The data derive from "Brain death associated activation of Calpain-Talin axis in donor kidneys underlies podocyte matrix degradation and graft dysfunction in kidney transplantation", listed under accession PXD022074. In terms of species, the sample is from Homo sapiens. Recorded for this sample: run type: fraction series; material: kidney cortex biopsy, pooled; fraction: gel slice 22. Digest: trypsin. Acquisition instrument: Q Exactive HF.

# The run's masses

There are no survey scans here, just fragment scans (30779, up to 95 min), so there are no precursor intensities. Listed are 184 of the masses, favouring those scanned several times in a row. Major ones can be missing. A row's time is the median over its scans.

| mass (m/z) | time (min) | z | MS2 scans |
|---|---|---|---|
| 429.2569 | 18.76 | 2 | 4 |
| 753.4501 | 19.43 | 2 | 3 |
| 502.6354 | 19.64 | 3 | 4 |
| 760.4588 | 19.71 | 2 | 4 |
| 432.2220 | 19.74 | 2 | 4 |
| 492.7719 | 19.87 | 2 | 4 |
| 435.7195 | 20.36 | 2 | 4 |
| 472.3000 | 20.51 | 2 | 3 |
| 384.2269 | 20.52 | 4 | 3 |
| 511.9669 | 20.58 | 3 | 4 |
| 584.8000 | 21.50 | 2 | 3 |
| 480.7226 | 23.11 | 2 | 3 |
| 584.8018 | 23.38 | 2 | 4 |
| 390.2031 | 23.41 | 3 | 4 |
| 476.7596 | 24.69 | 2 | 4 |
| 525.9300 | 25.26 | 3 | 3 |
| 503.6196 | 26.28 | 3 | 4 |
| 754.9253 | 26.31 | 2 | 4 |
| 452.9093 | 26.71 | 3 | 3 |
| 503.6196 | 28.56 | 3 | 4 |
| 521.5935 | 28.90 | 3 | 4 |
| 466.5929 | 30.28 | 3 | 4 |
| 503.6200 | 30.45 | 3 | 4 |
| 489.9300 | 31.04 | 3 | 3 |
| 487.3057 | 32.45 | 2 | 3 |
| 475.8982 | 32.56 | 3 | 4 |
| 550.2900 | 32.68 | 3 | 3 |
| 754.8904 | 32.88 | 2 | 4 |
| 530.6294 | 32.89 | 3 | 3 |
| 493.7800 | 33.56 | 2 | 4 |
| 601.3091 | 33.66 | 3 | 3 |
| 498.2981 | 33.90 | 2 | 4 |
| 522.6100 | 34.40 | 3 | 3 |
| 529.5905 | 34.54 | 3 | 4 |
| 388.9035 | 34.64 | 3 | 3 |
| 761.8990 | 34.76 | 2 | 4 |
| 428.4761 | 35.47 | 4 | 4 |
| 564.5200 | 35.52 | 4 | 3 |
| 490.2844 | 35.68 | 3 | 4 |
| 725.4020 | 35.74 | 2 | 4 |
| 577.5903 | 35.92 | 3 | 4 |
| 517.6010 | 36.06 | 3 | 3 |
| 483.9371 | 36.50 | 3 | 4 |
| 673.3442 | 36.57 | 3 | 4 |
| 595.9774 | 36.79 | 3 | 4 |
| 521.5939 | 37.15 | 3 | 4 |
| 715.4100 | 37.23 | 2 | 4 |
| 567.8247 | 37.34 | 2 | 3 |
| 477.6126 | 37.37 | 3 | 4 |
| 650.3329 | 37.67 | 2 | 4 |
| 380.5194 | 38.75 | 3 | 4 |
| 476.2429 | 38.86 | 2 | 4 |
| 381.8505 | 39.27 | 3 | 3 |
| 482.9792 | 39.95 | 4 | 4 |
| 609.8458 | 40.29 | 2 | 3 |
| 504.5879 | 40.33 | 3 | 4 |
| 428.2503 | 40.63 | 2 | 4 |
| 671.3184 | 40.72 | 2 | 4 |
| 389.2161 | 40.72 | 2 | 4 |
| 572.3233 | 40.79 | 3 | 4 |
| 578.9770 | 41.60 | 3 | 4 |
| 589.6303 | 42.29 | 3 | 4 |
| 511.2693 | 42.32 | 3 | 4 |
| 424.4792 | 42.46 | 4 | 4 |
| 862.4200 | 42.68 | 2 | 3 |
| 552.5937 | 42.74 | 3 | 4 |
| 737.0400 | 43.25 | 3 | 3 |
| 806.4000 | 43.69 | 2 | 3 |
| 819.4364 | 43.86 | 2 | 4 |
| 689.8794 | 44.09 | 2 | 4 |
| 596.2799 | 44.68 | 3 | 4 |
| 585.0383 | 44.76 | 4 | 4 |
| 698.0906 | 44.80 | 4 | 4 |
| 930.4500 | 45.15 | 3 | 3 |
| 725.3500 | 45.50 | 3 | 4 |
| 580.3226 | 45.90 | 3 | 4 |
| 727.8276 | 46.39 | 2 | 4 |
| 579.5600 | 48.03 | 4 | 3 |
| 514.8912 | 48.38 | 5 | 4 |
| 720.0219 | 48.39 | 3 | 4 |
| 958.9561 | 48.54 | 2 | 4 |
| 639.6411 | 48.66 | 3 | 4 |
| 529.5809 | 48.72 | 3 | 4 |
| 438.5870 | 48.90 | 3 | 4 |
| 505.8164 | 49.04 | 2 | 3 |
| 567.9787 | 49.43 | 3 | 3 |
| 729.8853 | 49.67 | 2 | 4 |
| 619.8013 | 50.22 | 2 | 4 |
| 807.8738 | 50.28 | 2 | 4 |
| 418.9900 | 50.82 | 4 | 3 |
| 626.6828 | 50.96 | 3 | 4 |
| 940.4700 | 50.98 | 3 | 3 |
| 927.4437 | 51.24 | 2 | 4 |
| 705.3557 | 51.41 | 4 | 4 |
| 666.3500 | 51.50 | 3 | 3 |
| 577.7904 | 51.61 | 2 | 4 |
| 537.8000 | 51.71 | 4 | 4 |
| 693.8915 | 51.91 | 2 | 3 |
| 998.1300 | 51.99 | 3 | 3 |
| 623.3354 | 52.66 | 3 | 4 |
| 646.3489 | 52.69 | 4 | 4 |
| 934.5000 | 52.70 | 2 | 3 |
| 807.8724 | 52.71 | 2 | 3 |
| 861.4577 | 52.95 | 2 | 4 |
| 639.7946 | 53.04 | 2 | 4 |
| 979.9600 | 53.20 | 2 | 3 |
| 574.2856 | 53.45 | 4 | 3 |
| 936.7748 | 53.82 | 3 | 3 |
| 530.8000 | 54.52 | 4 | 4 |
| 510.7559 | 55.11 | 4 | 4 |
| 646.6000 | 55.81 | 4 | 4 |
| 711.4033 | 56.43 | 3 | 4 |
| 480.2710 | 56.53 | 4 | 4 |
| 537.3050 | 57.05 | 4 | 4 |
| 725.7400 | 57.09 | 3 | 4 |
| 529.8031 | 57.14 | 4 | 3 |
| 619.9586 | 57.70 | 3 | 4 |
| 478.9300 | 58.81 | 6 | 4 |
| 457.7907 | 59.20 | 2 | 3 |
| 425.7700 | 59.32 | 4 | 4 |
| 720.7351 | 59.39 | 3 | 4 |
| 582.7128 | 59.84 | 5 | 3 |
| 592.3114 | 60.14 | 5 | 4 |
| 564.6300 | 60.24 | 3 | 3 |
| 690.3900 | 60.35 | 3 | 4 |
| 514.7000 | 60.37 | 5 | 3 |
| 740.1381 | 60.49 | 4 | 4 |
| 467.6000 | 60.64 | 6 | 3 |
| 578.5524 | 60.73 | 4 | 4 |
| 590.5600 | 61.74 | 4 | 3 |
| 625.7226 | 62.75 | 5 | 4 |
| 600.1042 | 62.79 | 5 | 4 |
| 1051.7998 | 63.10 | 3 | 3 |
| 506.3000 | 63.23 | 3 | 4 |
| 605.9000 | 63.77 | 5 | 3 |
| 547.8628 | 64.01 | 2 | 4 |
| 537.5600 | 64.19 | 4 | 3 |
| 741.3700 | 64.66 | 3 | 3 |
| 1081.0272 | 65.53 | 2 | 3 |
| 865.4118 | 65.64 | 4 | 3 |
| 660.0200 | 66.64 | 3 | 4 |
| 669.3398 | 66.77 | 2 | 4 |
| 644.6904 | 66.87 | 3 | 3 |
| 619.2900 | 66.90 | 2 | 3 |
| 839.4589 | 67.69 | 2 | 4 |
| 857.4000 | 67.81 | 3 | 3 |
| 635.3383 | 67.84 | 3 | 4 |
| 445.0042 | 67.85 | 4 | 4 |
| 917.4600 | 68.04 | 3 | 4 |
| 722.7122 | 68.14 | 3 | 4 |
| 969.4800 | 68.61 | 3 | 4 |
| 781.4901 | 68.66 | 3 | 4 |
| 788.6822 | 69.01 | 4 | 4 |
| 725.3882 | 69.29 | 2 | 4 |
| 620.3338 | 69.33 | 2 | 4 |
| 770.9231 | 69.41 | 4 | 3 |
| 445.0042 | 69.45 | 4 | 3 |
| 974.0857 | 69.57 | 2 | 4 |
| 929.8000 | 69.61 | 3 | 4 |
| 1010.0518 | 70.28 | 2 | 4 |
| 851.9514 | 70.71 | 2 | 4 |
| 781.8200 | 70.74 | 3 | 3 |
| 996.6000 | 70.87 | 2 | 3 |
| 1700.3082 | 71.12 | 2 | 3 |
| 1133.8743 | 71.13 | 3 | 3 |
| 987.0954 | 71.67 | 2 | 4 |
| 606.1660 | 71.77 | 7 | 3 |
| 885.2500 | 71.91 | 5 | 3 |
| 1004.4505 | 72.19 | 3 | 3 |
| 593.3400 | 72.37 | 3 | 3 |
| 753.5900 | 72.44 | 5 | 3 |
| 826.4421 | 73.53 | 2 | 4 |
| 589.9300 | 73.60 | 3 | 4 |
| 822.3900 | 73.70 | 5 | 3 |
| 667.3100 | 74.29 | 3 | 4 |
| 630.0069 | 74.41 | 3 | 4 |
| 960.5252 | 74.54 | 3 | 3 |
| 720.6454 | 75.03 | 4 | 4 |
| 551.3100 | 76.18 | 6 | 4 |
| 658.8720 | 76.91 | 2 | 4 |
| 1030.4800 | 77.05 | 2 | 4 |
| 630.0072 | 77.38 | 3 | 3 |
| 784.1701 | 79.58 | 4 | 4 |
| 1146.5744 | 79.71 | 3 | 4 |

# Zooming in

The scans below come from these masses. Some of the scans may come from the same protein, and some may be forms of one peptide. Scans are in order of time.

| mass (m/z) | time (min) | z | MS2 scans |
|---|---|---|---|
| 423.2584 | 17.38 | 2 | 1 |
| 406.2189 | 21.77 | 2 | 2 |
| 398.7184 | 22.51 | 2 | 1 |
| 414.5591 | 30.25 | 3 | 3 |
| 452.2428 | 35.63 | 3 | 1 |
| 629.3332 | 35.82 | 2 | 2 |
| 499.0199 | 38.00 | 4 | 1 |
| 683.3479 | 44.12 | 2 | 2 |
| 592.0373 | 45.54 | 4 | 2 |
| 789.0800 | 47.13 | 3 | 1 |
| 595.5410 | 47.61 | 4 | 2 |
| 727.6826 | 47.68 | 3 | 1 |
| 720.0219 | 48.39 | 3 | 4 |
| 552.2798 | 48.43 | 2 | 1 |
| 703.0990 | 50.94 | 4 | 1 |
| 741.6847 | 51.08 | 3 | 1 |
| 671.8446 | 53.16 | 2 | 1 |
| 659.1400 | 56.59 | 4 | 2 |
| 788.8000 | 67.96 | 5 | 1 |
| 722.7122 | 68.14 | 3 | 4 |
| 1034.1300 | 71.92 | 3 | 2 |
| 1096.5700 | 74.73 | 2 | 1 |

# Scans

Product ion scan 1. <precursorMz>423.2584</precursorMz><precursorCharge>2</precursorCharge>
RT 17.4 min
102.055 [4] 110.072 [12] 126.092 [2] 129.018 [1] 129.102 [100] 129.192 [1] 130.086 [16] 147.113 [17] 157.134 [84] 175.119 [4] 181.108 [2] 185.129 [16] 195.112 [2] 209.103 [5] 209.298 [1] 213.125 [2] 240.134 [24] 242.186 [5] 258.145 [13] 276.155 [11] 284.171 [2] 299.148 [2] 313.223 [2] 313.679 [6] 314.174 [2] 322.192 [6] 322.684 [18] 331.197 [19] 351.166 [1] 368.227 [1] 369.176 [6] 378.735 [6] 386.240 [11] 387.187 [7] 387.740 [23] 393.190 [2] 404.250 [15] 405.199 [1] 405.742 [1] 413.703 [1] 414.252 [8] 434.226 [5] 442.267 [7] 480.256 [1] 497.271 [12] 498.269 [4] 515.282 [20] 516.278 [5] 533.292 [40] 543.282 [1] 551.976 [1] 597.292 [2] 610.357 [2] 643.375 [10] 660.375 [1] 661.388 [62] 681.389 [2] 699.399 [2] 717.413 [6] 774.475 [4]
Peak annotations: 147.113 [y1 +K], 276.155 [y2 +E], 404.250 [y3 +K], 533.292 [y4 +E], 661.388 [y5 +K], 331.197 [y5²⁺], 774.475 [y6 +L], 387.740 [y6²⁺], 185.129 [b2 +AL], 313.223 [b3 +K], 442.267 [b4 +E], 699.399 [b6 +KE], 129.102 [y1-H2O], 130.086 [y1-NH3], 258.145 [y2-H2O], 386.240 [y3-H2O], 515.282 [y4-H2O], 643.375 [y5-H2O], 322.192 [y5-H2O²⁺], 322.684 [y5-NH3²⁺], 378.735 [y6-H2O²⁺], 213.125 [b4-NH3²⁺], 681.389 [b6-H2O], 157.134 [a2], 414.252 [parent-H2O²⁺], 242.186 [internal LK], 369.176 [internal EKE-H2O], 387.187 [internal EKE], 102.055 [imm. E]
Top candidate: ALKEKEK (near certain, 99%)
Source protein: Cytochrome c oxidase subunit 4 isoform 1, mitochondrial (COX4I1, P13073) (or a close relative)

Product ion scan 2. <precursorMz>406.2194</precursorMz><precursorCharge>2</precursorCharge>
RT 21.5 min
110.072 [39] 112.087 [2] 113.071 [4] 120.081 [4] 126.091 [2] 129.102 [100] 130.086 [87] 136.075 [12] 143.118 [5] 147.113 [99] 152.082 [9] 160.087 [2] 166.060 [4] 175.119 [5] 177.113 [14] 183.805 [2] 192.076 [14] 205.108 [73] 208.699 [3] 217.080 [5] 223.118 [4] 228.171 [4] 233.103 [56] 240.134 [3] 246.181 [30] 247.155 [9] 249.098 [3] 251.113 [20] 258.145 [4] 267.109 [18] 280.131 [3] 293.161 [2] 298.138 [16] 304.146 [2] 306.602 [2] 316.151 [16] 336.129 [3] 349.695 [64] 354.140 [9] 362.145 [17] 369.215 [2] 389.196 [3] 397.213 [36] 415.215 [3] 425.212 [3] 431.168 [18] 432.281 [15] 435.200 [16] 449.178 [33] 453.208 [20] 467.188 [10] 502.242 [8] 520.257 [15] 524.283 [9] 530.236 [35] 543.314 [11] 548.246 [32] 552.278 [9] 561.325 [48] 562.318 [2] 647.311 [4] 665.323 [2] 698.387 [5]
Peak annotations: 147.113 [y1 +K], 246.181 [y2 +V], 432.281 [y4 +SV], 561.325 [y5 +E], 698.387 [y6 +H], 349.695 [y6²⁺], 251.113 [b2 +(ac)-AH], 467.188 [b4 +ES], 665.323 [b6 +VV], 129.102 [y1-H2O], 130.086 [y1-NH3], 228.171 [y2-H2O], 543.314 [y5-H2O], 233.103 [b2-H2O], 362.145 [b3-H2O], 449.178 [b4-H2O], 548.246 [b5-H2O], 647.311 [b6-H2O], 223.118 [a2], 397.213 [parent-H2O²⁺], 217.080 [internal ES], 249.098 [internal HE-H2O], 267.109 [internal HE], 298.138 [internal ESV-H2O], 316.151 [internal ESV], 336.129 [internal HES-H2O], 354.140 [internal HES], 415.215 [internal ESVV], 453.208 [internal HESV], 110.072 [imm. H]
Top candidate: (ac)-AHESVVK (very likely, 85%)
Source protein: Cytochrome c oxidase subunit 4 isoform 1, mitochondrial (COX4I1, P13073)

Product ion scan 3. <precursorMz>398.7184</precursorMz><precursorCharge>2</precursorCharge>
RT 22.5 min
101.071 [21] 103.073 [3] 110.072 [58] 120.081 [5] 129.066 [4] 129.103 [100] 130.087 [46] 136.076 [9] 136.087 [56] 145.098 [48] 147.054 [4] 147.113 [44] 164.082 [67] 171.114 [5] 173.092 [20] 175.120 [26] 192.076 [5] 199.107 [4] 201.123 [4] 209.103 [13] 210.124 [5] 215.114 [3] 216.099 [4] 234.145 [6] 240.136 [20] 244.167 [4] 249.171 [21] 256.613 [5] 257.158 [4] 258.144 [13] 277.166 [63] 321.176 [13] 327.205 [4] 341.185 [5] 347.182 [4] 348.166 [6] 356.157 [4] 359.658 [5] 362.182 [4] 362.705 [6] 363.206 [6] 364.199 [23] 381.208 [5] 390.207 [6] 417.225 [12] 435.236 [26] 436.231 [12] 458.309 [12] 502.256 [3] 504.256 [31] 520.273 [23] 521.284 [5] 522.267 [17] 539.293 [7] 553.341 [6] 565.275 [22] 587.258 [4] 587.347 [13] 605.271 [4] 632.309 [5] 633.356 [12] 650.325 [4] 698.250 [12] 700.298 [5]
Peak annotations: 147.113 [y1 +K], 520.273 [y5], 633.356 [y6 +L], 164.082 [b1 +(+26)-H], 277.166 [b2 +L], 364.199 [b3 +S], 435.236 [b4 +A], 522.267 [b5 +S], 650.325 [b6 +Q], 129.103 [y1-H2O], 130.087 [y1-NH3], 257.158 [y2-H2O], 258.144 [y2-NH3], 417.225 [b4-H2O], 504.256 [b5-H2O], 632.309 [b6-H2O], 136.087 [a1], 249.171 [a2], 390.207 [parent-NH3²⁺], 201.123 [internal LS], 216.099 [internal SQ], 101.071 [imm. Q], 110.072 [imm. H]
Top candidate: (+26)-HLSASQK (likely, 75%)
Source protein: Cytochrome c oxidase subunit 4 isoform 1, mitochondrial (COX4I1, P13073), if the peptide is right

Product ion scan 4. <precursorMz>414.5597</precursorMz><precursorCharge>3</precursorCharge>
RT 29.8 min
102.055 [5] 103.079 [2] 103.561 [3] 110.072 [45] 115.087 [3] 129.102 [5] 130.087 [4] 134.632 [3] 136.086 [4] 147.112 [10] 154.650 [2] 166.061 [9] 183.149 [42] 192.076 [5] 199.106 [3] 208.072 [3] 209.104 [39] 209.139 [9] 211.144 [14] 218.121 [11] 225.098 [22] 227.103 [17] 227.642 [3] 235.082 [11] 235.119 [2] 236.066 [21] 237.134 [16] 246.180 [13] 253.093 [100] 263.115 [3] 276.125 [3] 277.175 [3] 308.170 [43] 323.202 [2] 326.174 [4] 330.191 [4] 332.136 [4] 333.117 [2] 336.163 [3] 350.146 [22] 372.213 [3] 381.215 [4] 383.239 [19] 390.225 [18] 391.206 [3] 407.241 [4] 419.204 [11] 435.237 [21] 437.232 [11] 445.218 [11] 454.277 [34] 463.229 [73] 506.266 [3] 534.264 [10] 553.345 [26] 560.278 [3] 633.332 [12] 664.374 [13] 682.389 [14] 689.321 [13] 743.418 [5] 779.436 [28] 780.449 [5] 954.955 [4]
Peak annotations: 147.112 [y1 +K], 246.180 [y2 +V], 383.239 [y3 +H], 454.277 [y4 +A], 227.642 [y4²⁺], 553.345 [y5 +V], 277.175 [y5²⁺], 682.389 [y6 +E], 779.436 [y7 +P], 390.225 [y7²⁺], 253.093 [b2 +DH], 350.146 [b3 +P], 463.229 [b4 +L], 560.278 [b5 +P], 689.321 [b6 +E], 129.102 [y1-H2O], 130.087 [y1-NH3], 664.374 [y6-H2O], 381.215 [y7-H2O²⁺], 235.082 [b2-H2O], 332.136 [b3-H2O], 445.218 [b4-H2O], 336.163 [b6-H2O²⁺], 225.098 [a2], 435.237 [a4], 183.149 [internal PL-CO], 199.106 [internal PE-CO], 209.104 [internal AH], 209.139 [internal HV-CO], 211.144 [internal PL], 227.103 [internal PE], 235.119 [internal HP], 237.134 [internal HV], 308.170 [internal VAH], 407.241 [internal VAHV], 534.264 [internal PEVAH], 633.332 [internal PEVAHV], 102.055 [imm. E], 110.072 [imm. H]
Top candidate: DHPLPEVAHVK (near certain, 99%)
Source protein: Cytochrome c oxidase subunit 4 isoform 1, mitochondrial (COX4I1, P13073)

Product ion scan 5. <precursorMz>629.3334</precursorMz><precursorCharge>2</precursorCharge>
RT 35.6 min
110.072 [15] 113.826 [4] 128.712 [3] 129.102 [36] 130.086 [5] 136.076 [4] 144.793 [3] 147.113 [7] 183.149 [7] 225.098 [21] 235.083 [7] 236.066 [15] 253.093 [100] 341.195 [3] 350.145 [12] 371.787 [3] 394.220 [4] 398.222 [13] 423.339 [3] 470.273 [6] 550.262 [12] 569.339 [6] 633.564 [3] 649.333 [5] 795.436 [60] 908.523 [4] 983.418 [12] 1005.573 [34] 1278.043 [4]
Against scan 4, the neutral mass is about 15.99 Da heavier. Shared peaks include that scan's b2, b3 and y1. Shifted by that mass, divided by the ion's charge: scan 4's y4 to 470.273, y5 to 569.339, y7 to 795.436, y7²⁺ to 398.222.
Peak annotations: 147.113 [y1 +K], 470.273 [y4 +AH(ox)V], 569.339 [y5 +V], 795.436 [y7 +PE], 398.222 [y7²⁺], 908.523 [y8 +L], 1005.573 [y9 +P], 253.093 [b2 +DH], 350.145 [b3 +P], 129.102 [y1-H2O], 130.086 [y1-NH3], 235.083 [b2-H2O], 225.098 [a2], 550.262 [internal PEVAH(ox)], 649.333 [internal PEVAH(ox)V], 110.072 [imm. H]
Top candidate: DHPLPEVAH(ox)VK (likely, 70%)
Source protein: Cytochrome c oxidase subunit 4 isoform 1, mitochondrial (COX4I1, P13073), if the peptide is right

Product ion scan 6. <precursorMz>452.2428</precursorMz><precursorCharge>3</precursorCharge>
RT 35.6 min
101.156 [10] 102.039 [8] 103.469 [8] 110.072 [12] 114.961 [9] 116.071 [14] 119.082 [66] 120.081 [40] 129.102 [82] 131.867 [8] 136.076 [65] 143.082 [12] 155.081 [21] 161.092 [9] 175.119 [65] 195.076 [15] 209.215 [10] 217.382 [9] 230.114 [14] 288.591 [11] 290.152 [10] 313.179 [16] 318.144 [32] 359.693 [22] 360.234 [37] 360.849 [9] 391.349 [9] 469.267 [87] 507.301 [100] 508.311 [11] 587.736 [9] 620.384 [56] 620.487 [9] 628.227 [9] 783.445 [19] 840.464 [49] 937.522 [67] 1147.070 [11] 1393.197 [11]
Peak annotations: 175.119 [y1 +R], 360.234 [y3 +GK], 507.301 [y4 +F], 620.384 [y5 +I], 783.445 [y6 +Y], 840.464 [y7 +G], 937.522 [y8 +P], 469.267 [y8²⁺], 230.114 [b2 +TQ], 155.081 [internal PG], 318.144 [internal PGY], 120.081 [imm. F], 136.076 [imm. Y]
Top candidate: TQSTPGYIFGKR (near certain, 99%)
Source protein: Arachidonate 5-lipoxygenase-activating protein (ALOX5AP, P20292)

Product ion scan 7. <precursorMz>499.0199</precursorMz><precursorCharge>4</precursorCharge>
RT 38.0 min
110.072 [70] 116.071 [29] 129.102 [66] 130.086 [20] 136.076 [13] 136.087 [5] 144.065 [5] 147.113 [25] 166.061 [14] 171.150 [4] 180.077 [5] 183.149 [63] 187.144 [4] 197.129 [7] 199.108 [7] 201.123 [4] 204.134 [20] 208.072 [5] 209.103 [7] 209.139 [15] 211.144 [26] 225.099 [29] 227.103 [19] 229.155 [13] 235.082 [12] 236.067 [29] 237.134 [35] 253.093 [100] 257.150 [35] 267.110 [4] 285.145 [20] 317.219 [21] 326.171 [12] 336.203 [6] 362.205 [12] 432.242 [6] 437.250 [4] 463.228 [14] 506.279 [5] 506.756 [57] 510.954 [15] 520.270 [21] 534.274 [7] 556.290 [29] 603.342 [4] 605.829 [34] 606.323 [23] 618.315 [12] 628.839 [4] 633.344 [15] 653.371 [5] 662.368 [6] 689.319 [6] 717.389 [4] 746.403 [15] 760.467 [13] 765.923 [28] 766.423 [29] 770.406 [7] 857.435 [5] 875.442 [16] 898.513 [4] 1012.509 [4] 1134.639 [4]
Relative to scan 4, this peptide measures about 751.39 Da heavier. Recurring here: scan 4's b2, b4, b6 and y1. Shifted by that mass, divided by the ion's charge: scan 4's y3 to 1134.639 (y10 here), y4²⁺ to 603.342 (y11²⁺ here), y7²⁺ to 765.923 (y14²⁺ here).
Peak annotations: 147.113 [y1 +K], 362.205 [y3 +SQ], 520.270 [y5 +SA], 633.344 [y6 +L], 770.406 [y7 +H], 898.513 [y8 +K], 1134.639 [y10 +HV], 603.342 [y11²⁺ +A], 717.389 [y13²⁺ +EV], 765.923 [y14²⁺ +P], 510.954 [y14³⁺], 253.093 [b2 +DH], 463.228 [b4 +PL], 689.319 [b6 +PE], 129.102 [y1-H2O], 130.086 [y1-NH3], 235.082 [b2-H2O], 225.099 [a2], 326.171 [internal PEV], 110.072 [imm. H], 766.423 [y14²⁺ iso1]
Top candidate: DHPLPEVAHVKHLSASQK (near certain, 99%)
Source protein: Cytochrome c oxidase subunit 4 isoform 1, mitochondrial (COX4I1, P13073)

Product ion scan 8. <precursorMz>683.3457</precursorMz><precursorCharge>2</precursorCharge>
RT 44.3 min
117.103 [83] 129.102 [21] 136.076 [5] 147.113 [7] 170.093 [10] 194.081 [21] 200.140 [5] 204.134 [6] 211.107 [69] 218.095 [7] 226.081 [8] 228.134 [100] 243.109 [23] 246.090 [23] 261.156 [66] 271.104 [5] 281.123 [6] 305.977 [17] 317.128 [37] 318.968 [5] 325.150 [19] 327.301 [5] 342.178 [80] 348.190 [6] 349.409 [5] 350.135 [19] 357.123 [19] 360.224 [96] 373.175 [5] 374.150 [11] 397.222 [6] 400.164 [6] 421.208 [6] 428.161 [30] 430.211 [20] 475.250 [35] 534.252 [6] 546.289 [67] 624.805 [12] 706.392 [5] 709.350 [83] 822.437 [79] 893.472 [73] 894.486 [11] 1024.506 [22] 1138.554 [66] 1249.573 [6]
Peak annotations: 147.113 [y1 +K], 204.134 [y2 +G], 261.156 [y3 +G], 360.224 [y4 +V], 475.250 [y5 +D], 546.289 [y6 +A], 709.350 [y7 +Y], 822.437 [y8 +L], 893.472 [y9 +A], 1024.506 [y10 +M], 1138.554 [y11 +N], 228.134 [b2 +VQ], 342.178 [b3 +N], 129.102 [y1-H2O], 624.805 [y12-H2O²⁺], 211.107 [b2-NH3], 325.150 [b3-NH3], 200.140 [a2], 218.095 [internal NM-CO], 243.109 [internal QN], 246.090 [internal NM], 317.128 [internal NMA], 348.190 [internal ALY], 350.135 [internal YAD], 374.150 [internal QNM], 430.211 [internal NMAL], 136.076 [imm. Y]
Top candidate: VQNMALYADVGGK (near certain, 99%)
Source protein: Translocon-associated protein subunit delta (SSR4, P51571)

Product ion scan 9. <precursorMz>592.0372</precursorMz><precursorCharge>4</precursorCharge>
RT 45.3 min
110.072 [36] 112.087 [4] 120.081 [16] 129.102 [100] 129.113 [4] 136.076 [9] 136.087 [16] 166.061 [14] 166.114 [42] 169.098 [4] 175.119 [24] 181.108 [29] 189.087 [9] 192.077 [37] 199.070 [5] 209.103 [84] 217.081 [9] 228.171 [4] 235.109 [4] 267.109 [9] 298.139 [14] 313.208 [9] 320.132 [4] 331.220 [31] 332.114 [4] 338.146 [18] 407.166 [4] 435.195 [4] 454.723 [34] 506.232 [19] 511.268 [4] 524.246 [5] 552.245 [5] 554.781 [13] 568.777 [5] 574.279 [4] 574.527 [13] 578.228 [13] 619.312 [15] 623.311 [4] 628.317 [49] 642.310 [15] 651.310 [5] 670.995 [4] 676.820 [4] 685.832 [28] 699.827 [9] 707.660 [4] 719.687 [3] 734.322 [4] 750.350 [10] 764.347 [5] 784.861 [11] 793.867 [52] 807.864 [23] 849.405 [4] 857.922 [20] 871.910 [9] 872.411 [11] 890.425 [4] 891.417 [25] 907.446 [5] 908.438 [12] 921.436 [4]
Peak annotations: 175.119 [y1 +R], 331.220 [y2 +R], 166.114 [y2²⁺], 908.438 [y7], 454.723 [y7²⁺], 511.268 [y8²⁺ +L], 554.781 [y9²⁺ +S], 628.317 [y10²⁺ +F], 685.832 [y11²⁺ +D], 750.350 [y12²⁺ +E], 807.864 [y13²⁺ +S(fo)], 871.910 [y14²⁺ +K], 719.687 [y18³⁺], 574.279 [y19⁴⁺ +H], 209.103 [b2 +AH], 338.146 [b3 +E], 524.246 [b5 +SV], 623.311 [b6 +V], 313.208 [y2-H2O], 890.425 [y7-H2O], 891.417 [y7-NH3], 619.312 [y10-H2O²⁺], 676.820 [y11-H2O²⁺], 320.132 [b3-H2O], 407.166 [b4-H2O], 506.232 [b5-H2O], 849.405 [b8-NH3], 181.108 [a2], 169.098 [internal PA], 189.087 [internal ES-CO], 199.070 [internal ES-H2O], 217.081 [internal ES], 228.171 [internal VK], 235.109 [internal FS], 267.109 [internal HE], 578.228 [internal PAYMD], 110.072 [imm. H], 112.087 [imm. R-NH3], 120.081 [imm. F], 129.113 [imm. R], 136.076 [imm. Y], 872.411 [y14²⁺ iso1]
Top candidate: AHESVVKS(fo)EDFSLPAYMDRR (toss-up, 45%); AHES(fo)VVKSEDFSLPAYMDRR (long shot, 15%); AHESVVK(fo)SEDFSLPAYMDRR (long shot, 15%); AHESVVKSEDFS(fo)LPAYMDRR (long shot, 5%)
Source protein: Cytochrome c oxidase subunit 4 isoform 1, mitochondrial (COX4I1, P13073), if the peptide is right

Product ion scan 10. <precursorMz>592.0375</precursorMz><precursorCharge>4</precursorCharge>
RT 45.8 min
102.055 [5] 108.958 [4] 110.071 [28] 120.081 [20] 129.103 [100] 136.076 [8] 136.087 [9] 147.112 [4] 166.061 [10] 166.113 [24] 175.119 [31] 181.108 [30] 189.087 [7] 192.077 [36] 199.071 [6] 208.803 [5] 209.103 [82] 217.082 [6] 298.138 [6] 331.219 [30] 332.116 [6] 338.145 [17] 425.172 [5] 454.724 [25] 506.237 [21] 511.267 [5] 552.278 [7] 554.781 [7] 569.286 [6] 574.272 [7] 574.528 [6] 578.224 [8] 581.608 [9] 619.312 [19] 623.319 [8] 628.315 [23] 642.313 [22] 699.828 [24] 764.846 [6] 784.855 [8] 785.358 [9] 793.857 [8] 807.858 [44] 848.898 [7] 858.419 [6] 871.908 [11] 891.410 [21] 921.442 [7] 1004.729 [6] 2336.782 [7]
Peak annotations: 175.119 [y1 +R], 331.219 [y2 +R], 166.113 [y2²⁺], 454.724 [y7²⁺], 511.267 [y8²⁺ +L], 642.313 [y10²⁺ +FS(fo)], 699.828 [y11²⁺ +D], 807.858 [y13²⁺ +SE], 871.908 [y14²⁺ +K], 581.608 [y14³⁺], 921.442 [y15²⁺ +V], 574.272 [y19⁴⁺], 209.103 [b2 +AH], 338.145 [b3 +E], 425.172 [b4 +S], 623.319 [b6 +VV], 891.410 [y7-NH3], 506.237 [b5-H2O], 181.108 [a2], 189.087 [internal ES-CO], 199.071 [internal ES-H2O], 217.082 [internal ES], 578.224 [internal PAYMD], 102.055 [imm. E], 110.071 [imm. H], 120.081 [imm. F], 136.076 [imm. Y], 574.528 [y19⁴⁺ iso1]
Top candidate: AHESVVKSEDFS(fo)LPAYMDRR (long shot, 35%); AHESVVKS(fo)EDFSLPAYMDRR (long shot, 25%)
Source protein: Cytochrome c oxidase subunit 4 isoform 1, mitochondrial (COX4I1, P13073), if the peptide is right

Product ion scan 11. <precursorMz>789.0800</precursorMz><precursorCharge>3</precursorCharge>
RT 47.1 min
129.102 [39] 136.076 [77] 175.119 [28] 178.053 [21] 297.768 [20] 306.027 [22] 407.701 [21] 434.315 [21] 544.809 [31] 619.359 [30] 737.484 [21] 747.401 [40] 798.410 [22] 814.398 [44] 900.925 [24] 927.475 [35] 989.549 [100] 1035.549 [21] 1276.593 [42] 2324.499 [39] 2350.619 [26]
Peak annotations: 175.119 [y1 +R], 619.359 [y5], 747.401 [y6 +Q], 989.549 [y9 +GGK], 544.809 [y10²⁺ +V], 814.398 [b7], 407.701 [b7²⁺], 927.475 [b8 +L], 1276.593 [b11 +YAD], 136.076 [imm. Y]
Top candidate: NRVQNMALYADVGGKQFPVTR isolated at M+1 (very likely, 90%)
Source protein: Translocon-associated protein subunit delta (SSR4, P51571)

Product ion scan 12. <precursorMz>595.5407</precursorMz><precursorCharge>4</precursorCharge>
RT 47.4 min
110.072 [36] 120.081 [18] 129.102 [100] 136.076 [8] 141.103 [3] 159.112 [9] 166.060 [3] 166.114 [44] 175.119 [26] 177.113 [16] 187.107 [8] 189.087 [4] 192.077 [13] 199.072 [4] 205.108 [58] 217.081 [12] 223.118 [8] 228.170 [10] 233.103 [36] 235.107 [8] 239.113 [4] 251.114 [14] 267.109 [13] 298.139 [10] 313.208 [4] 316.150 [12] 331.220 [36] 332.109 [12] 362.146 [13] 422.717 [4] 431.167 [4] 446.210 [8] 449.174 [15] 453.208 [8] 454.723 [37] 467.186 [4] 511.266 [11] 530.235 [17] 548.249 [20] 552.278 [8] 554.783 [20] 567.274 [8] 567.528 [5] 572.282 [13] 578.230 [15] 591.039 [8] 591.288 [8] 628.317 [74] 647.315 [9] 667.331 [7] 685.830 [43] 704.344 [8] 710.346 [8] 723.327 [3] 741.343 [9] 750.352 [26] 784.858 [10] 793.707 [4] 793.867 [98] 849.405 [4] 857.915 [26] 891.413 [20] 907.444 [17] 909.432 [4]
Peak annotations: 175.119 [y1 +R], 331.220 [y2 +R], 166.114 [y2²⁺], 454.723 [y7²⁺], 511.266 [y8²⁺ +L], 554.783 [y9²⁺ +S], 628.317 [y10²⁺ +F], 685.830 [y11²⁺ +D], 750.352 [y12²⁺ +E], 793.867 [y13²⁺ +S], 857.915 [y14²⁺ +K], 572.282 [y14³⁺], 907.444 [y15²⁺ +V], 667.331 [y17³⁺ +SV], 710.346 [y18³⁺ +E], 251.114 [b2 +(ac)-AH], 467.186 [b4 +ES], 313.208 [y2-H2O], 723.327 [y5-NH3], 891.413 [y7-NH3], 446.210 [y7-NH3²⁺], 741.343 [y12-H2O²⁺], 784.858 [y13-H2O²⁺], 849.405 [y14-NH3²⁺], 233.103 [b2-H2O], 362.146 [b3-H2O], 449.174 [b4-H2O], 548.249 [b5-H2O], 647.315 [b6-H2O], 223.118 [a2], 591.039 [parent-H2O⁴⁺], 591.288 [parent-NH3⁴⁺], 159.112 [internal SV-CO], 187.107 [internal SV], 189.087 [internal ES-CO], 199.072 [internal ES-H2O], 217.081 [internal ES], 228.170 [internal VK], 235.107 [internal FS], 239.113 [internal HE-CO], 267.109 [internal HE], 298.139 [internal ESV-H2O], 316.150 [internal ESV], 332.109 [internal SED], 453.208 [internal HESV], 578.230 [internal PAYMD], 110.072 [imm. H], 120.081 [imm. F], 136.076 [imm. Y]
Top candidate: (ac)-AHESVVKSEDFSLPAYMDRR (likely, 80%)
Source protein: Cytochrome c oxidase subunit 4 isoform 1, mitochondrial (COX4I1, P13073), if the peptide is right

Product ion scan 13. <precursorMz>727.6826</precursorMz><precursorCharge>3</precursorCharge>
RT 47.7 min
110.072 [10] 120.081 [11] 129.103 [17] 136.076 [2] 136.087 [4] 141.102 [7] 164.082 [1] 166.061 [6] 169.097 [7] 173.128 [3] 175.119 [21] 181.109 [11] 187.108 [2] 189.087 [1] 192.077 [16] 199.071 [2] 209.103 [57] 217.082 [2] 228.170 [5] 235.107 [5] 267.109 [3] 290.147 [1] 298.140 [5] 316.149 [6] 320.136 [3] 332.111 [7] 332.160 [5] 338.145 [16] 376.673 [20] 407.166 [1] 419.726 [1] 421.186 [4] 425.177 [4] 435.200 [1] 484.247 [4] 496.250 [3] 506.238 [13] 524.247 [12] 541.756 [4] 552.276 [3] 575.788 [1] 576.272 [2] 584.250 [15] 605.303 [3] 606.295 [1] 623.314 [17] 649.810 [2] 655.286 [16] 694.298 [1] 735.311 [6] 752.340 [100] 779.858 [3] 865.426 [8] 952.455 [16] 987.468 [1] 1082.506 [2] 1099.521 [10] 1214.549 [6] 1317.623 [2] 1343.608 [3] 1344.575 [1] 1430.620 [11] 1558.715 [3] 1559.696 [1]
Peak annotations: 175.119 [y1 +R], 290.147 [y2 +D], 421.186 [y3 +M], 584.250 [y4 +Y], 655.286 [y5 +A], 752.340 [y6 +P], 376.673 [y6²⁺], 865.426 [y7 +L], 952.455 [y8 +S], 1099.521 [y9 +F], 1214.549 [y10 +D], 1430.620 [y12 +SE], 1558.715 [y13 +K], 779.858 [y13²⁺], 209.103 [b2 +AH], 338.145 [b3 +E], 425.177 [b4 +S], 524.247 [b5 +V], 623.314 [b6 +V], 419.726 [b8²⁺ +KS], 484.247 [b9²⁺ +E], 1082.506 [b10 +D], 541.756 [b10²⁺], 735.311 [y6-NH3], 320.136 [b3-H2O], 407.166 [b4-H2O], 506.238 [b5-H2O], 605.303 [b6-H2O], 649.810 [b12-H2O²⁺], 181.109 [a2], 496.250 [a5], 141.102 [internal PA-CO], 169.097 [internal PA], 187.108 [internal SV], 189.087 [internal ES-CO], 199.071 [internal ES-H2O], 217.082 [internal ES], 228.170 [internal VK], 235.107 [internal FS], 267.109 [internal HE], 298.140 [internal ESV-H2O], 316.149 [internal ESV], 332.111 [internal SED], 332.160 [internal PAY], 110.072 [imm. H], 120.081 [imm. F], 136.076 [imm. Y]
Top candidate: AHESVVKSEDFSLPAYMDR (near certain, 99%)
Source protein: Cytochrome c oxidase subunit 4 isoform 1, mitochondrial (COX4I1, P13073)

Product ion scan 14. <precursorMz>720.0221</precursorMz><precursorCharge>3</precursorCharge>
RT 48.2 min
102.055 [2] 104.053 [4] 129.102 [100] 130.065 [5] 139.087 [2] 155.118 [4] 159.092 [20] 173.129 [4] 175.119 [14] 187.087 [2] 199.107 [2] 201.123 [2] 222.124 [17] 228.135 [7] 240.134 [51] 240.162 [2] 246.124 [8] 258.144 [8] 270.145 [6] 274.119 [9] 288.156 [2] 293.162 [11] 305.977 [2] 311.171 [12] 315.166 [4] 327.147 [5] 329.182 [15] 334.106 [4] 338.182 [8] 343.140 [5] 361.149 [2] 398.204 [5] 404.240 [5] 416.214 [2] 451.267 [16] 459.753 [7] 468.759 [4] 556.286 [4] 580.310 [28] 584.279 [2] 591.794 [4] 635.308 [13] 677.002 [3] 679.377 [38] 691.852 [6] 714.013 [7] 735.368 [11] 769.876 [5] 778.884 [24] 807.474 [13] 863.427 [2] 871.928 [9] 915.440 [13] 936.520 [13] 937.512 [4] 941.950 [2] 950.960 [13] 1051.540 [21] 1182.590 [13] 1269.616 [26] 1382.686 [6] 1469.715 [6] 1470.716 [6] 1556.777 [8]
Peak annotations: 175.119 [y1 +R], 338.182 [y2 +Y], 451.267 [y3 +L], 580.310 [y4 +E], 679.377 [y5 +V], 807.474 [y6 +K], 404.240 [y6²⁺], 936.520 [y7 +E], 468.759 [y7²⁺], 1051.540 [y8 +D], 1182.590 [y9 +M], 591.794 [y9²⁺], 1269.616 [y10 +S], 635.308 [y10²⁺], 1382.686 [y11 +L], 691.852 [y11²⁺], 1469.715 [y12 +S], 735.368 [y12²⁺], 1556.777 [y13 +S], 778.884 [y13²⁺], 871.928 [y14²⁺ +W], 915.440 [y15²⁺ +S], 950.960 [y16²⁺ +A], 677.002 [y17³⁺ +K], 258.144 [b2 +EK], 329.182 [b3 +A], 416.214 [b4 +S], 459.753 [y7-H2O²⁺], 769.876 [y13-H2O²⁺], 941.950 [y16-H2O²⁺], 240.134 [b2-H2O], 311.171 [b3-H2O], 398.204 [b4-H2O], 584.279 [b5-H2O], 102.055 [a1], 714.013 [parent-H2O³⁺], 173.129 [internal SL-CO], 201.123 [internal SL], 246.124 [internal SW-CO], 270.145 [internal SSL-H2O], 274.119 [internal SW], 288.156 [internal SSL], 334.106 [internal SMD], 343.140 [internal SWS-H2O], 361.149 [internal SWS], 104.053 [imm. M], 159.092 [imm. W], 1470.716 [y12 iso1]
Top candidate: EKASWSSLSMDEKVELYR (near certain, 99%)
Source protein: Cytochrome c oxidase subunit 4 isoform 1, mitochondrial (COX4I1, P13073)

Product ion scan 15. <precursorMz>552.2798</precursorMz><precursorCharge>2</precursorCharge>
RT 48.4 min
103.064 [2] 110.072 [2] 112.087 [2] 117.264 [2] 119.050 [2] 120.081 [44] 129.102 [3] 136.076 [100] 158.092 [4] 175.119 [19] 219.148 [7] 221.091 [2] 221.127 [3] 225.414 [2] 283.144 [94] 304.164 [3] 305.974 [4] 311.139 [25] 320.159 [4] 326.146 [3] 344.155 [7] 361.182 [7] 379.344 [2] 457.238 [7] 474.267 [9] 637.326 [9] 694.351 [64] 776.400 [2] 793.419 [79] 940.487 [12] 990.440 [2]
Peak annotations: 175.119 [y1 +R], 304.164 [y2 +E], 361.182 [y3 +G], 474.267 [y4 +L], 637.326 [y5 +Y], 694.351 [y6 +G], 793.419 [y7 +V], 940.487 [y8 +F], 311.139 [b2 +YF], 158.092 [y1-NH3], 344.155 [y3-NH3], 457.238 [y4-NH3], 776.400 [y7-NH3], 283.144 [a2], 221.091 [internal GY], 320.159 [internal VGY], 112.087 [imm. R-NH3], 120.081 [imm. F], 136.076 [imm. Y]
Top candidate: YFVGYLGER (near certain, 99%)
Source protein: Arachidonate 5-lipoxygenase-activating protein (ALOX5AP, P20292)

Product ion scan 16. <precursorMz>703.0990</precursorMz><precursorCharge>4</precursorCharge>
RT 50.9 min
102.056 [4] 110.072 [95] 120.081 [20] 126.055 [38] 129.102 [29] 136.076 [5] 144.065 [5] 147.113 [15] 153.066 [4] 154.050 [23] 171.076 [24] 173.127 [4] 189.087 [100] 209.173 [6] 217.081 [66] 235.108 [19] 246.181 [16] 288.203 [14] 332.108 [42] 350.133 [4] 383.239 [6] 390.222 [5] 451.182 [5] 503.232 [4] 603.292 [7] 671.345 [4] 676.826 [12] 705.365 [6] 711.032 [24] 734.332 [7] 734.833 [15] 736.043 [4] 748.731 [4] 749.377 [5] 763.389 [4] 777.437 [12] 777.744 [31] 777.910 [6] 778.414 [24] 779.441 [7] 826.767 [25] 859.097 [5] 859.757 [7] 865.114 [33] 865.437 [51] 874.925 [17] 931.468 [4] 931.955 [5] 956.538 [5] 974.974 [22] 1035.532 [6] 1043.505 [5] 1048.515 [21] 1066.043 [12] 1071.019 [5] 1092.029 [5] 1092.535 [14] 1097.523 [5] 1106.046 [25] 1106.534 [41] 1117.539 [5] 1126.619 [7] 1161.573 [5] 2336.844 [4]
Relative to scan 4, the neutral mass is about 1567.71 Da heavier. Recurring here: scan 4's y1, y2, y3, y7 and y7²⁺.
Peak annotations: 147.113 [y1 +K], 246.181 [y2 +V], 383.239 [y3 +H], 779.441 [y7], 390.222 [y7²⁺], 1126.619 [y10 +HPL], 777.437 [y13²⁺ +RRD], 1066.043 [y18²⁺], 711.032 [y18³⁺], 748.731 [y19³⁺ +L], 777.744 [y20³⁺ +S], 826.767 [y21³⁺ +F], 865.114 [y22³⁺ +D], 217.081 [b2 +SE], 332.108 [b3 +D], 129.102 [y1-H2O], 189.087 [a2], 235.108 [internal FS], 350.133 [internal DFS], 734.332 [internal PAYMDR], 102.056 [imm. E], 110.072 [imm. H], 120.081 [imm. F], 136.076 [imm. Y]
Top candidate: SEDFSLPAYMDRRDHPLPEVAHVK (very likely, 90%)
Source protein: Cytochrome c oxidase subunit 4 isoform 1, mitochondrial (COX4I1, P13073)

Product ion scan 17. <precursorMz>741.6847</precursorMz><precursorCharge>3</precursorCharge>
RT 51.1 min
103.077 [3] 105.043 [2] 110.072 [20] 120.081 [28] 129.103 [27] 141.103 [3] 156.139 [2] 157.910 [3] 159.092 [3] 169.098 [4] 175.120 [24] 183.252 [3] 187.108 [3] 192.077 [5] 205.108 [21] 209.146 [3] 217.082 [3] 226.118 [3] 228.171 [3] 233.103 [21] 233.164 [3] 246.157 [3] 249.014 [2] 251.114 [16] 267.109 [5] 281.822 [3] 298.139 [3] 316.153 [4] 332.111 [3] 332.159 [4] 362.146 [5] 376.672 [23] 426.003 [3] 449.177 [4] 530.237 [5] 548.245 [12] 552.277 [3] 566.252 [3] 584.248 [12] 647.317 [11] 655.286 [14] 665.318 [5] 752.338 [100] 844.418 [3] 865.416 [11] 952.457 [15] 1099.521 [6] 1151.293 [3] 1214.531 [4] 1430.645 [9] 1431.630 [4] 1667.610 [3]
Relative to scan 13, this peptide measures about 42.01 Da heavier. The peaks in common include scan 13's y5, y6, y6²⁺, y7, y8, y9, y10 and y12. Moved by the same mass: scan 13's b2 to 251.114, b5 to 566.252, b6 to 665.318.
Peak annotations: 175.120 [y1 +R], 584.248 [y4 +YMD], 655.286 [y5 +A], 752.338 [y6 +P], 376.672 [y6²⁺], 865.416 [y7 +L], 952.457 [y8 +S], 1099.521 [y9 +F], 1214.531 [y10 +D], 1430.645 [y12 +SE], 251.114 [b2 +(ac)-AH], 566.252 [b5 +ESV], 665.318 [b6 +V], 233.103 [b2-H2O], 362.146 [b3-H2O], 449.177 [b4-H2O], 548.245 [b5-H2O], 647.317 [b6-H2O], 141.103 [internal PA-CO], 169.098 [internal PA], 187.108 [internal SV], 217.082 [internal ES], 228.171 [internal VK], 267.109 [internal HE], 332.159 [internal PAY], 110.072 [imm. H], 120.081 [imm. F]
Top candidate: (ac)-AHESVVKSEDFSLPAYMDR (very likely, 90%)
Source protein: Cytochrome c oxidase subunit 4 isoform 1, mitochondrial (COX4I1, P13073)

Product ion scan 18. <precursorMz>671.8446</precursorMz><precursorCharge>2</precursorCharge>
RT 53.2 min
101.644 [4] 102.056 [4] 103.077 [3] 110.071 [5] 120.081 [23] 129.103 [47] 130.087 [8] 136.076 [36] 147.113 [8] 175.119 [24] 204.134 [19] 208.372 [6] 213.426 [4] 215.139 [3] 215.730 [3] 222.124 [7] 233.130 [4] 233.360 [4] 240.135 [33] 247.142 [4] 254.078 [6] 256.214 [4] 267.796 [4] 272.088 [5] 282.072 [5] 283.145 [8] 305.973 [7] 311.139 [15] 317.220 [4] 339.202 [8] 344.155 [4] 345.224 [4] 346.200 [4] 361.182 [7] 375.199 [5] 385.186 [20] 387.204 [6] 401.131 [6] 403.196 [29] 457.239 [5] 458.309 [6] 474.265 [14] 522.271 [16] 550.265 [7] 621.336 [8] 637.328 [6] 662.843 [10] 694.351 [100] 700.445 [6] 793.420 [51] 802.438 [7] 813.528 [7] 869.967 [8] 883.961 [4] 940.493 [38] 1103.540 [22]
Relative to scan 15, this peptide measures about 239.13 Da heavier. Shared peaks include scan 15's y1, y3, y4, y5, y6, y7 and y8. Shifted by that mass: that scan's b2 to 550.265 (b4 here).
Peak annotations: 175.119 [y1 +R], 361.182 [y3 +GE], 474.265 [y4 +L], 637.328 [y5 +Y], 694.351 [y6 +G], 793.420 [y7 +V], 940.493 [y8 +F], 1103.540 [y9 +Y], 240.135 [b2 +(pyro)-QK], 403.196 [b3 +Y], 550.265 [b4 +F], 344.155 [y3-NH3], 457.239 [y4-NH3], 222.124 [b2-H2O], 385.186 [b3-H2O], 375.199 [a3], 522.271 [a4], 662.843 [parent-H2O²⁺], 247.142 [internal FV], 283.145 [internal YF-CO], 311.139 [internal YF], 102.056 [imm. E], 120.081 [imm. F], 136.076 [imm. Y]
Top candidate: (pyro)-QKYFVGYLGER (near certain, 99%)
Source protein: Arachidonate 5-lipoxygenase-activating protein (ALOX5AP, P20292)

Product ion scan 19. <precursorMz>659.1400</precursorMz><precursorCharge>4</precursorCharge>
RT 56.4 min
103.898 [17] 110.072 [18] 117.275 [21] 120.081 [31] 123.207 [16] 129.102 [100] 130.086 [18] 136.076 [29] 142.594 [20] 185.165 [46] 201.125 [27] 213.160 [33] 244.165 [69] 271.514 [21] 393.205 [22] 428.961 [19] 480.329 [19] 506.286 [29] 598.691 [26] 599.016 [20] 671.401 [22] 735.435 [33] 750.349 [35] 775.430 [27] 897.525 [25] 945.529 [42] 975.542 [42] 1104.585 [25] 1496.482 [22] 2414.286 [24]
Peak annotations: 897.525 [y16²⁺], 975.542 [y18²⁺ +VG], 1104.585 [y22²⁺], 213.160 [b2 +LV], 129.102 [y1-H2O], 130.086 [y1-NH3], 185.165 [a2], 120.081 [imm. F]
Top candidate: LVVLGSGGVGKSALTVQFVQGIFVEK isolated at M+1 (toss-up, 45%); VTIAQGGVLPNIQAVLLPKKTESQK isolated at M+1 (long shot, 20%)
Source protein: Ras-related protein Rap-1b (RAP1B, P61224) (or a close relative), if the peptide is right

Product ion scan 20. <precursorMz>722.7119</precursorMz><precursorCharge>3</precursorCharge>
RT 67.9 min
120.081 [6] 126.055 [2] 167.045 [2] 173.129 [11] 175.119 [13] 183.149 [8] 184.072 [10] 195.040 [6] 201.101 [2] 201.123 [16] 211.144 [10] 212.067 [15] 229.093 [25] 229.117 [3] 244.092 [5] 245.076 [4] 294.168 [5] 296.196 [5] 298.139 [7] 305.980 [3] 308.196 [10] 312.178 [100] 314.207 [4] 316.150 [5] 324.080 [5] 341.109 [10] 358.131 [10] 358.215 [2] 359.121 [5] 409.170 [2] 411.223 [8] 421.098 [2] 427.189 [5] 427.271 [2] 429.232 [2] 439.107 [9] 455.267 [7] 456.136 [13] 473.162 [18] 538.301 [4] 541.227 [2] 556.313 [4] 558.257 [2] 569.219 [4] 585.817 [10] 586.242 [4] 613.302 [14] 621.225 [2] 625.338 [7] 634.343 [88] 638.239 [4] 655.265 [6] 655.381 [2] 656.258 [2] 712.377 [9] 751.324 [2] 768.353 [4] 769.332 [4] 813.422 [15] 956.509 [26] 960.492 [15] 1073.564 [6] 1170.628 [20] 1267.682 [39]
Peak annotations: 175.119 [y1 +R], 312.178 [y2 +H], 613.302 [y5 +SVD], 712.377 [y6 +V], 813.422 [y7 +T], 960.492 [y8 +F], 1073.564 [y9 +L], 1170.628 [y10 +P], 585.817 [y10²⁺], 1267.682 [y11 +P], 634.343 [y11²⁺], 229.093 [b2 +NN], 473.162 [b4 +ED], 586.242 [b5 +I], 294.168 [y2-H2O], 625.338 [y11-H2O²⁺], 212.067 [b2-NH3], 341.109 [b3-NH3], 456.136 [b4-NH3], 569.219 [b5-NH3], 655.265 [b6-H2O], 656.258 [b6-NH3], 768.353 [b7-H2O], 769.332 [b7-NH3], 201.101 [a2], 173.129 [internal IS-CO], 183.149 [internal IP-CO], 201.123 [internal IS], 211.144 [internal IP], 229.117 [internal DI], 244.092 [internal NE], 245.076 [internal ED], 296.196 [internal ISI-H2O], 298.139 [internal DIS-H2O], 308.196 [internal IPP], 314.207 [internal ISI], 316.150 [internal DIS], 358.215 [internal PLF], 359.121 [internal NED], 429.232 [internal DISI], 455.267 [internal PPLF], 556.313 [internal PPLFT], 655.381 [internal PPLFTV], 120.081 [imm. F]
Top candidate: NNEDISIIPPLFTVSVDHR (near certain, 99%)
Source protein: Translocon-associated protein subunit delta (SSR4, P51571)

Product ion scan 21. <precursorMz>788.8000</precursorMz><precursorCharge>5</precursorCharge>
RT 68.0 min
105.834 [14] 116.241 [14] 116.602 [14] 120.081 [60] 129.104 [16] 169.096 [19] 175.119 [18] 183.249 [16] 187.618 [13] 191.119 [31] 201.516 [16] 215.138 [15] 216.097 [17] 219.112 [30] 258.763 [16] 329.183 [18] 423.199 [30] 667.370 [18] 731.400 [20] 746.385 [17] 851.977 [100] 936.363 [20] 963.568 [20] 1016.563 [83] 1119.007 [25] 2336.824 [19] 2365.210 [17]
Peak annotations: 175.119 [y1 +R], 963.568 [y8], 731.400 [y13²⁺], 851.977 [y16²⁺ +AGI], 423.199 [b4], 936.363 [b9], 120.081 [imm. F]
Top candidate: GHVEPGEDDLETALRETQEEAGIEAGQLTIIEGFKR isolated at M+2 (toss-up, 55%)
Source protein: Bis(5'-nucleosyl)-tetraphosphatase [asymmetrical] (NUDT2, P50583), if the peptide is right

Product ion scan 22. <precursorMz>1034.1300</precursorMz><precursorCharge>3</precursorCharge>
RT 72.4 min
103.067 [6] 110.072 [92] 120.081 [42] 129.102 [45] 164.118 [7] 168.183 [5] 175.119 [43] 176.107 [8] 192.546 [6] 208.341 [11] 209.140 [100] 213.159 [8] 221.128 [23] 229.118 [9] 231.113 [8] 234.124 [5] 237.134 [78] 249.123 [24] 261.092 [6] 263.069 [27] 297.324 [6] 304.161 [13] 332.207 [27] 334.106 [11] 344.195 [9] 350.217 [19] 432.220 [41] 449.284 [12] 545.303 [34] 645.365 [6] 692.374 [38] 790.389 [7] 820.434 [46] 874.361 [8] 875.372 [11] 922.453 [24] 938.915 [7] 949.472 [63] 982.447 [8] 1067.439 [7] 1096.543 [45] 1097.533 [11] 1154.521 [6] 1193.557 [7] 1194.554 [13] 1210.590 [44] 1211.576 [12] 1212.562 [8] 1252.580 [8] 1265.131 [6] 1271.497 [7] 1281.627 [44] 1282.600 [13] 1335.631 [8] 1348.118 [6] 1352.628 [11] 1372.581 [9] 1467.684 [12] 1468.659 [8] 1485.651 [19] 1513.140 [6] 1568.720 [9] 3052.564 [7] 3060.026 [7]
Peak annotations: 175.119 [y1 +R], 304.161 [y2 +E], 432.220 [y3 +Q], 545.303 [y4 +L], 692.374 [y5 +F], 820.434 [y6 +Q], 949.472 [y7 +E], 1096.543 [y8 +F], 1210.590 [y9 +N], 1281.627 [y10 +A], 1467.684 [y12 +DA], 249.123 [b2 +FT], 875.372 [b7], 1372.581 [b12], 1485.651 [b13 +I], 874.361 [b15²⁺ +M(ox)D], 1193.557 [y9-NH3], 1335.631 [y11-NH3], 231.113 [b2-H2O], 344.195 [b3-H2O], 1067.439 [b19-NH3²⁺], 221.128 [a2], 229.118 [internal LD], 263.069 [internal M(ox)D], 334.106 [internal M(ox)DA], 110.072 [imm. H], 120.081 [imm. F], 1194.554 [y9-NH3 iso1]
Top candidate: FTLDC(cam)THPVEDGIM(ox)DAANFEQFLQER isolated at M+1 (very likely, 90%)
Source protein: Large ribosomal subunit protein eL22 (RPL22, P35268)

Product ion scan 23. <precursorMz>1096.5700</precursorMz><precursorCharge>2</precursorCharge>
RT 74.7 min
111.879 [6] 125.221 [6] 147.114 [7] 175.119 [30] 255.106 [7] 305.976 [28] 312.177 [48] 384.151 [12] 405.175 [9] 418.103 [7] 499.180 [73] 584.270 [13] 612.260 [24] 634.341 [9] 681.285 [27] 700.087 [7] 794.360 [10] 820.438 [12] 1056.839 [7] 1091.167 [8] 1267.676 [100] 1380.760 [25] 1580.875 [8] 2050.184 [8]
Peak annotations: 175.119 [y1 +R], 312.177 [y2 +H], 1267.676 [y11], 634.341 [y11²⁺], 1380.760 [y12 +I], 1580.875 [y14 +SI], 255.106 [b2 +(+26)-NN], 384.151 [b3 +E], 499.180 [b4 +D], 612.260 [b5 +I], 681.285 [b6-H2O], 794.360 [b7-H2O], 584.270 [a5]
Top candidate: (+26)-NNEDISIIPPLFTVSVDHR (toss-up, 40%)
Source protein: Translocon-associated protein subunit delta (SSR4, P51571), if the peptide is right

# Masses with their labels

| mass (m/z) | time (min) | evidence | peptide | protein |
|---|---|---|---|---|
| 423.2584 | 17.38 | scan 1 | ALKEKEK | COX4I1 (or a close relative) |
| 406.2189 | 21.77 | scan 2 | (ac)-AHESVVK | COX4I1 |
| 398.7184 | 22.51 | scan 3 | (+26)-HLSASQK (uncertain) | COX4I1, if the peptide is right |
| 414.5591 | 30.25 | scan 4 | DHPLPEVAHVK | COX4I1 |
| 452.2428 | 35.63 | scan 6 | TQSTPGYIFGKR | ALOX5AP |
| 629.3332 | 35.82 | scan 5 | DHPLPEVAH(ox)VK (uncertain) | COX4I1, if the peptide is right |
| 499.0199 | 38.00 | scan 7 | DHPLPEVAHVKHLSASQK | COX4I1 |
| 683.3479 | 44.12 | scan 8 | VQNMALYADVGGK | SSR4 |
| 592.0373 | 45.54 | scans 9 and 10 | AHESVVKS(fo)EDFSLPAYMDRR (only a guess) | COX4I1, if the peptide is right |
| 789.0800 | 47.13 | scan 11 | NRVQNMALYADVGGKQFPVTR isolated at M+1 | SSR4 |
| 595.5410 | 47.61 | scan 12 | (ac)-AHESVVKSEDFSLPAYMDRR (uncertain) | COX4I1, if the peptide is right |
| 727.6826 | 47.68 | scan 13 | AHESVVKSEDFSLPAYMDR | COX4I1 |
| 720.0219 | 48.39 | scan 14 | EKASWSSLSMDEKVELYR | COX4I1 |
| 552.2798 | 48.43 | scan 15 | YFVGYLGER | ALOX5AP |
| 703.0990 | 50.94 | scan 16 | SEDFSLPAYMDRRDHPLPEVAHVK | COX4I1 |
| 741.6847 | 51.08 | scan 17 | (ac)-AHESVVKSEDFSLPAYMDR | COX4I1 |
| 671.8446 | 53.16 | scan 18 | (pyro)-QKYFVGYLGER | ALOX5AP |
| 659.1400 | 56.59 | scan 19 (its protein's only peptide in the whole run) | LVVLGSGGVGKSALTVQFVQGIFVEK isolated at M+1 (only a guess) | RAP1B (or a close relative), if the peptide is right (rests on one peptide) |
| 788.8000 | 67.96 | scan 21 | GHVEPGEDDLETALRETQEEAGIEAGQLTIIEGFKR isolated at M+2 (uncertain) | NUDT2, if the peptide is right |
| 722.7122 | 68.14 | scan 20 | NNEDISIIPPLFTVSVDHR | SSR4 |
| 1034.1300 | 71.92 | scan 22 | FTLDC(cam)THPVEDGIM(ox)DAANFEQFLQER isolated at M+1 | RPL22 |
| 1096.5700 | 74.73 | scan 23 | (+26)-NNEDISIIPPLFTVSVDHR (only a guess) | SSR4, if the peptide is right |

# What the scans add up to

- Scans 1, 2, 4, 7, 13, 14, 16 and 17: 7 peptides of Cytochrome c oxidase subunit 4 isoform 1, mitochondrial (COX4I1, P13073). These scans cover residues 23-83 of its 169 residues. 1 of the peptides could also come from a close relative. Scans 3, 5, 9, 10 and 12 may belong here too.
- Scans 6, 15 and 18: 3 peptides of Arachidonate 5-lipoxygenase-activating protein (ALOX5AP, P20292). These scans cover residues 95-117 of its 161 residues.
- Scans 8, 11 and 20: 3 peptides of Translocon-associated protein subunit delta (SSR4, P51571). These scans cover residues 59-79 and 121-139 of its 173 residues. Scan 23 may belong here too.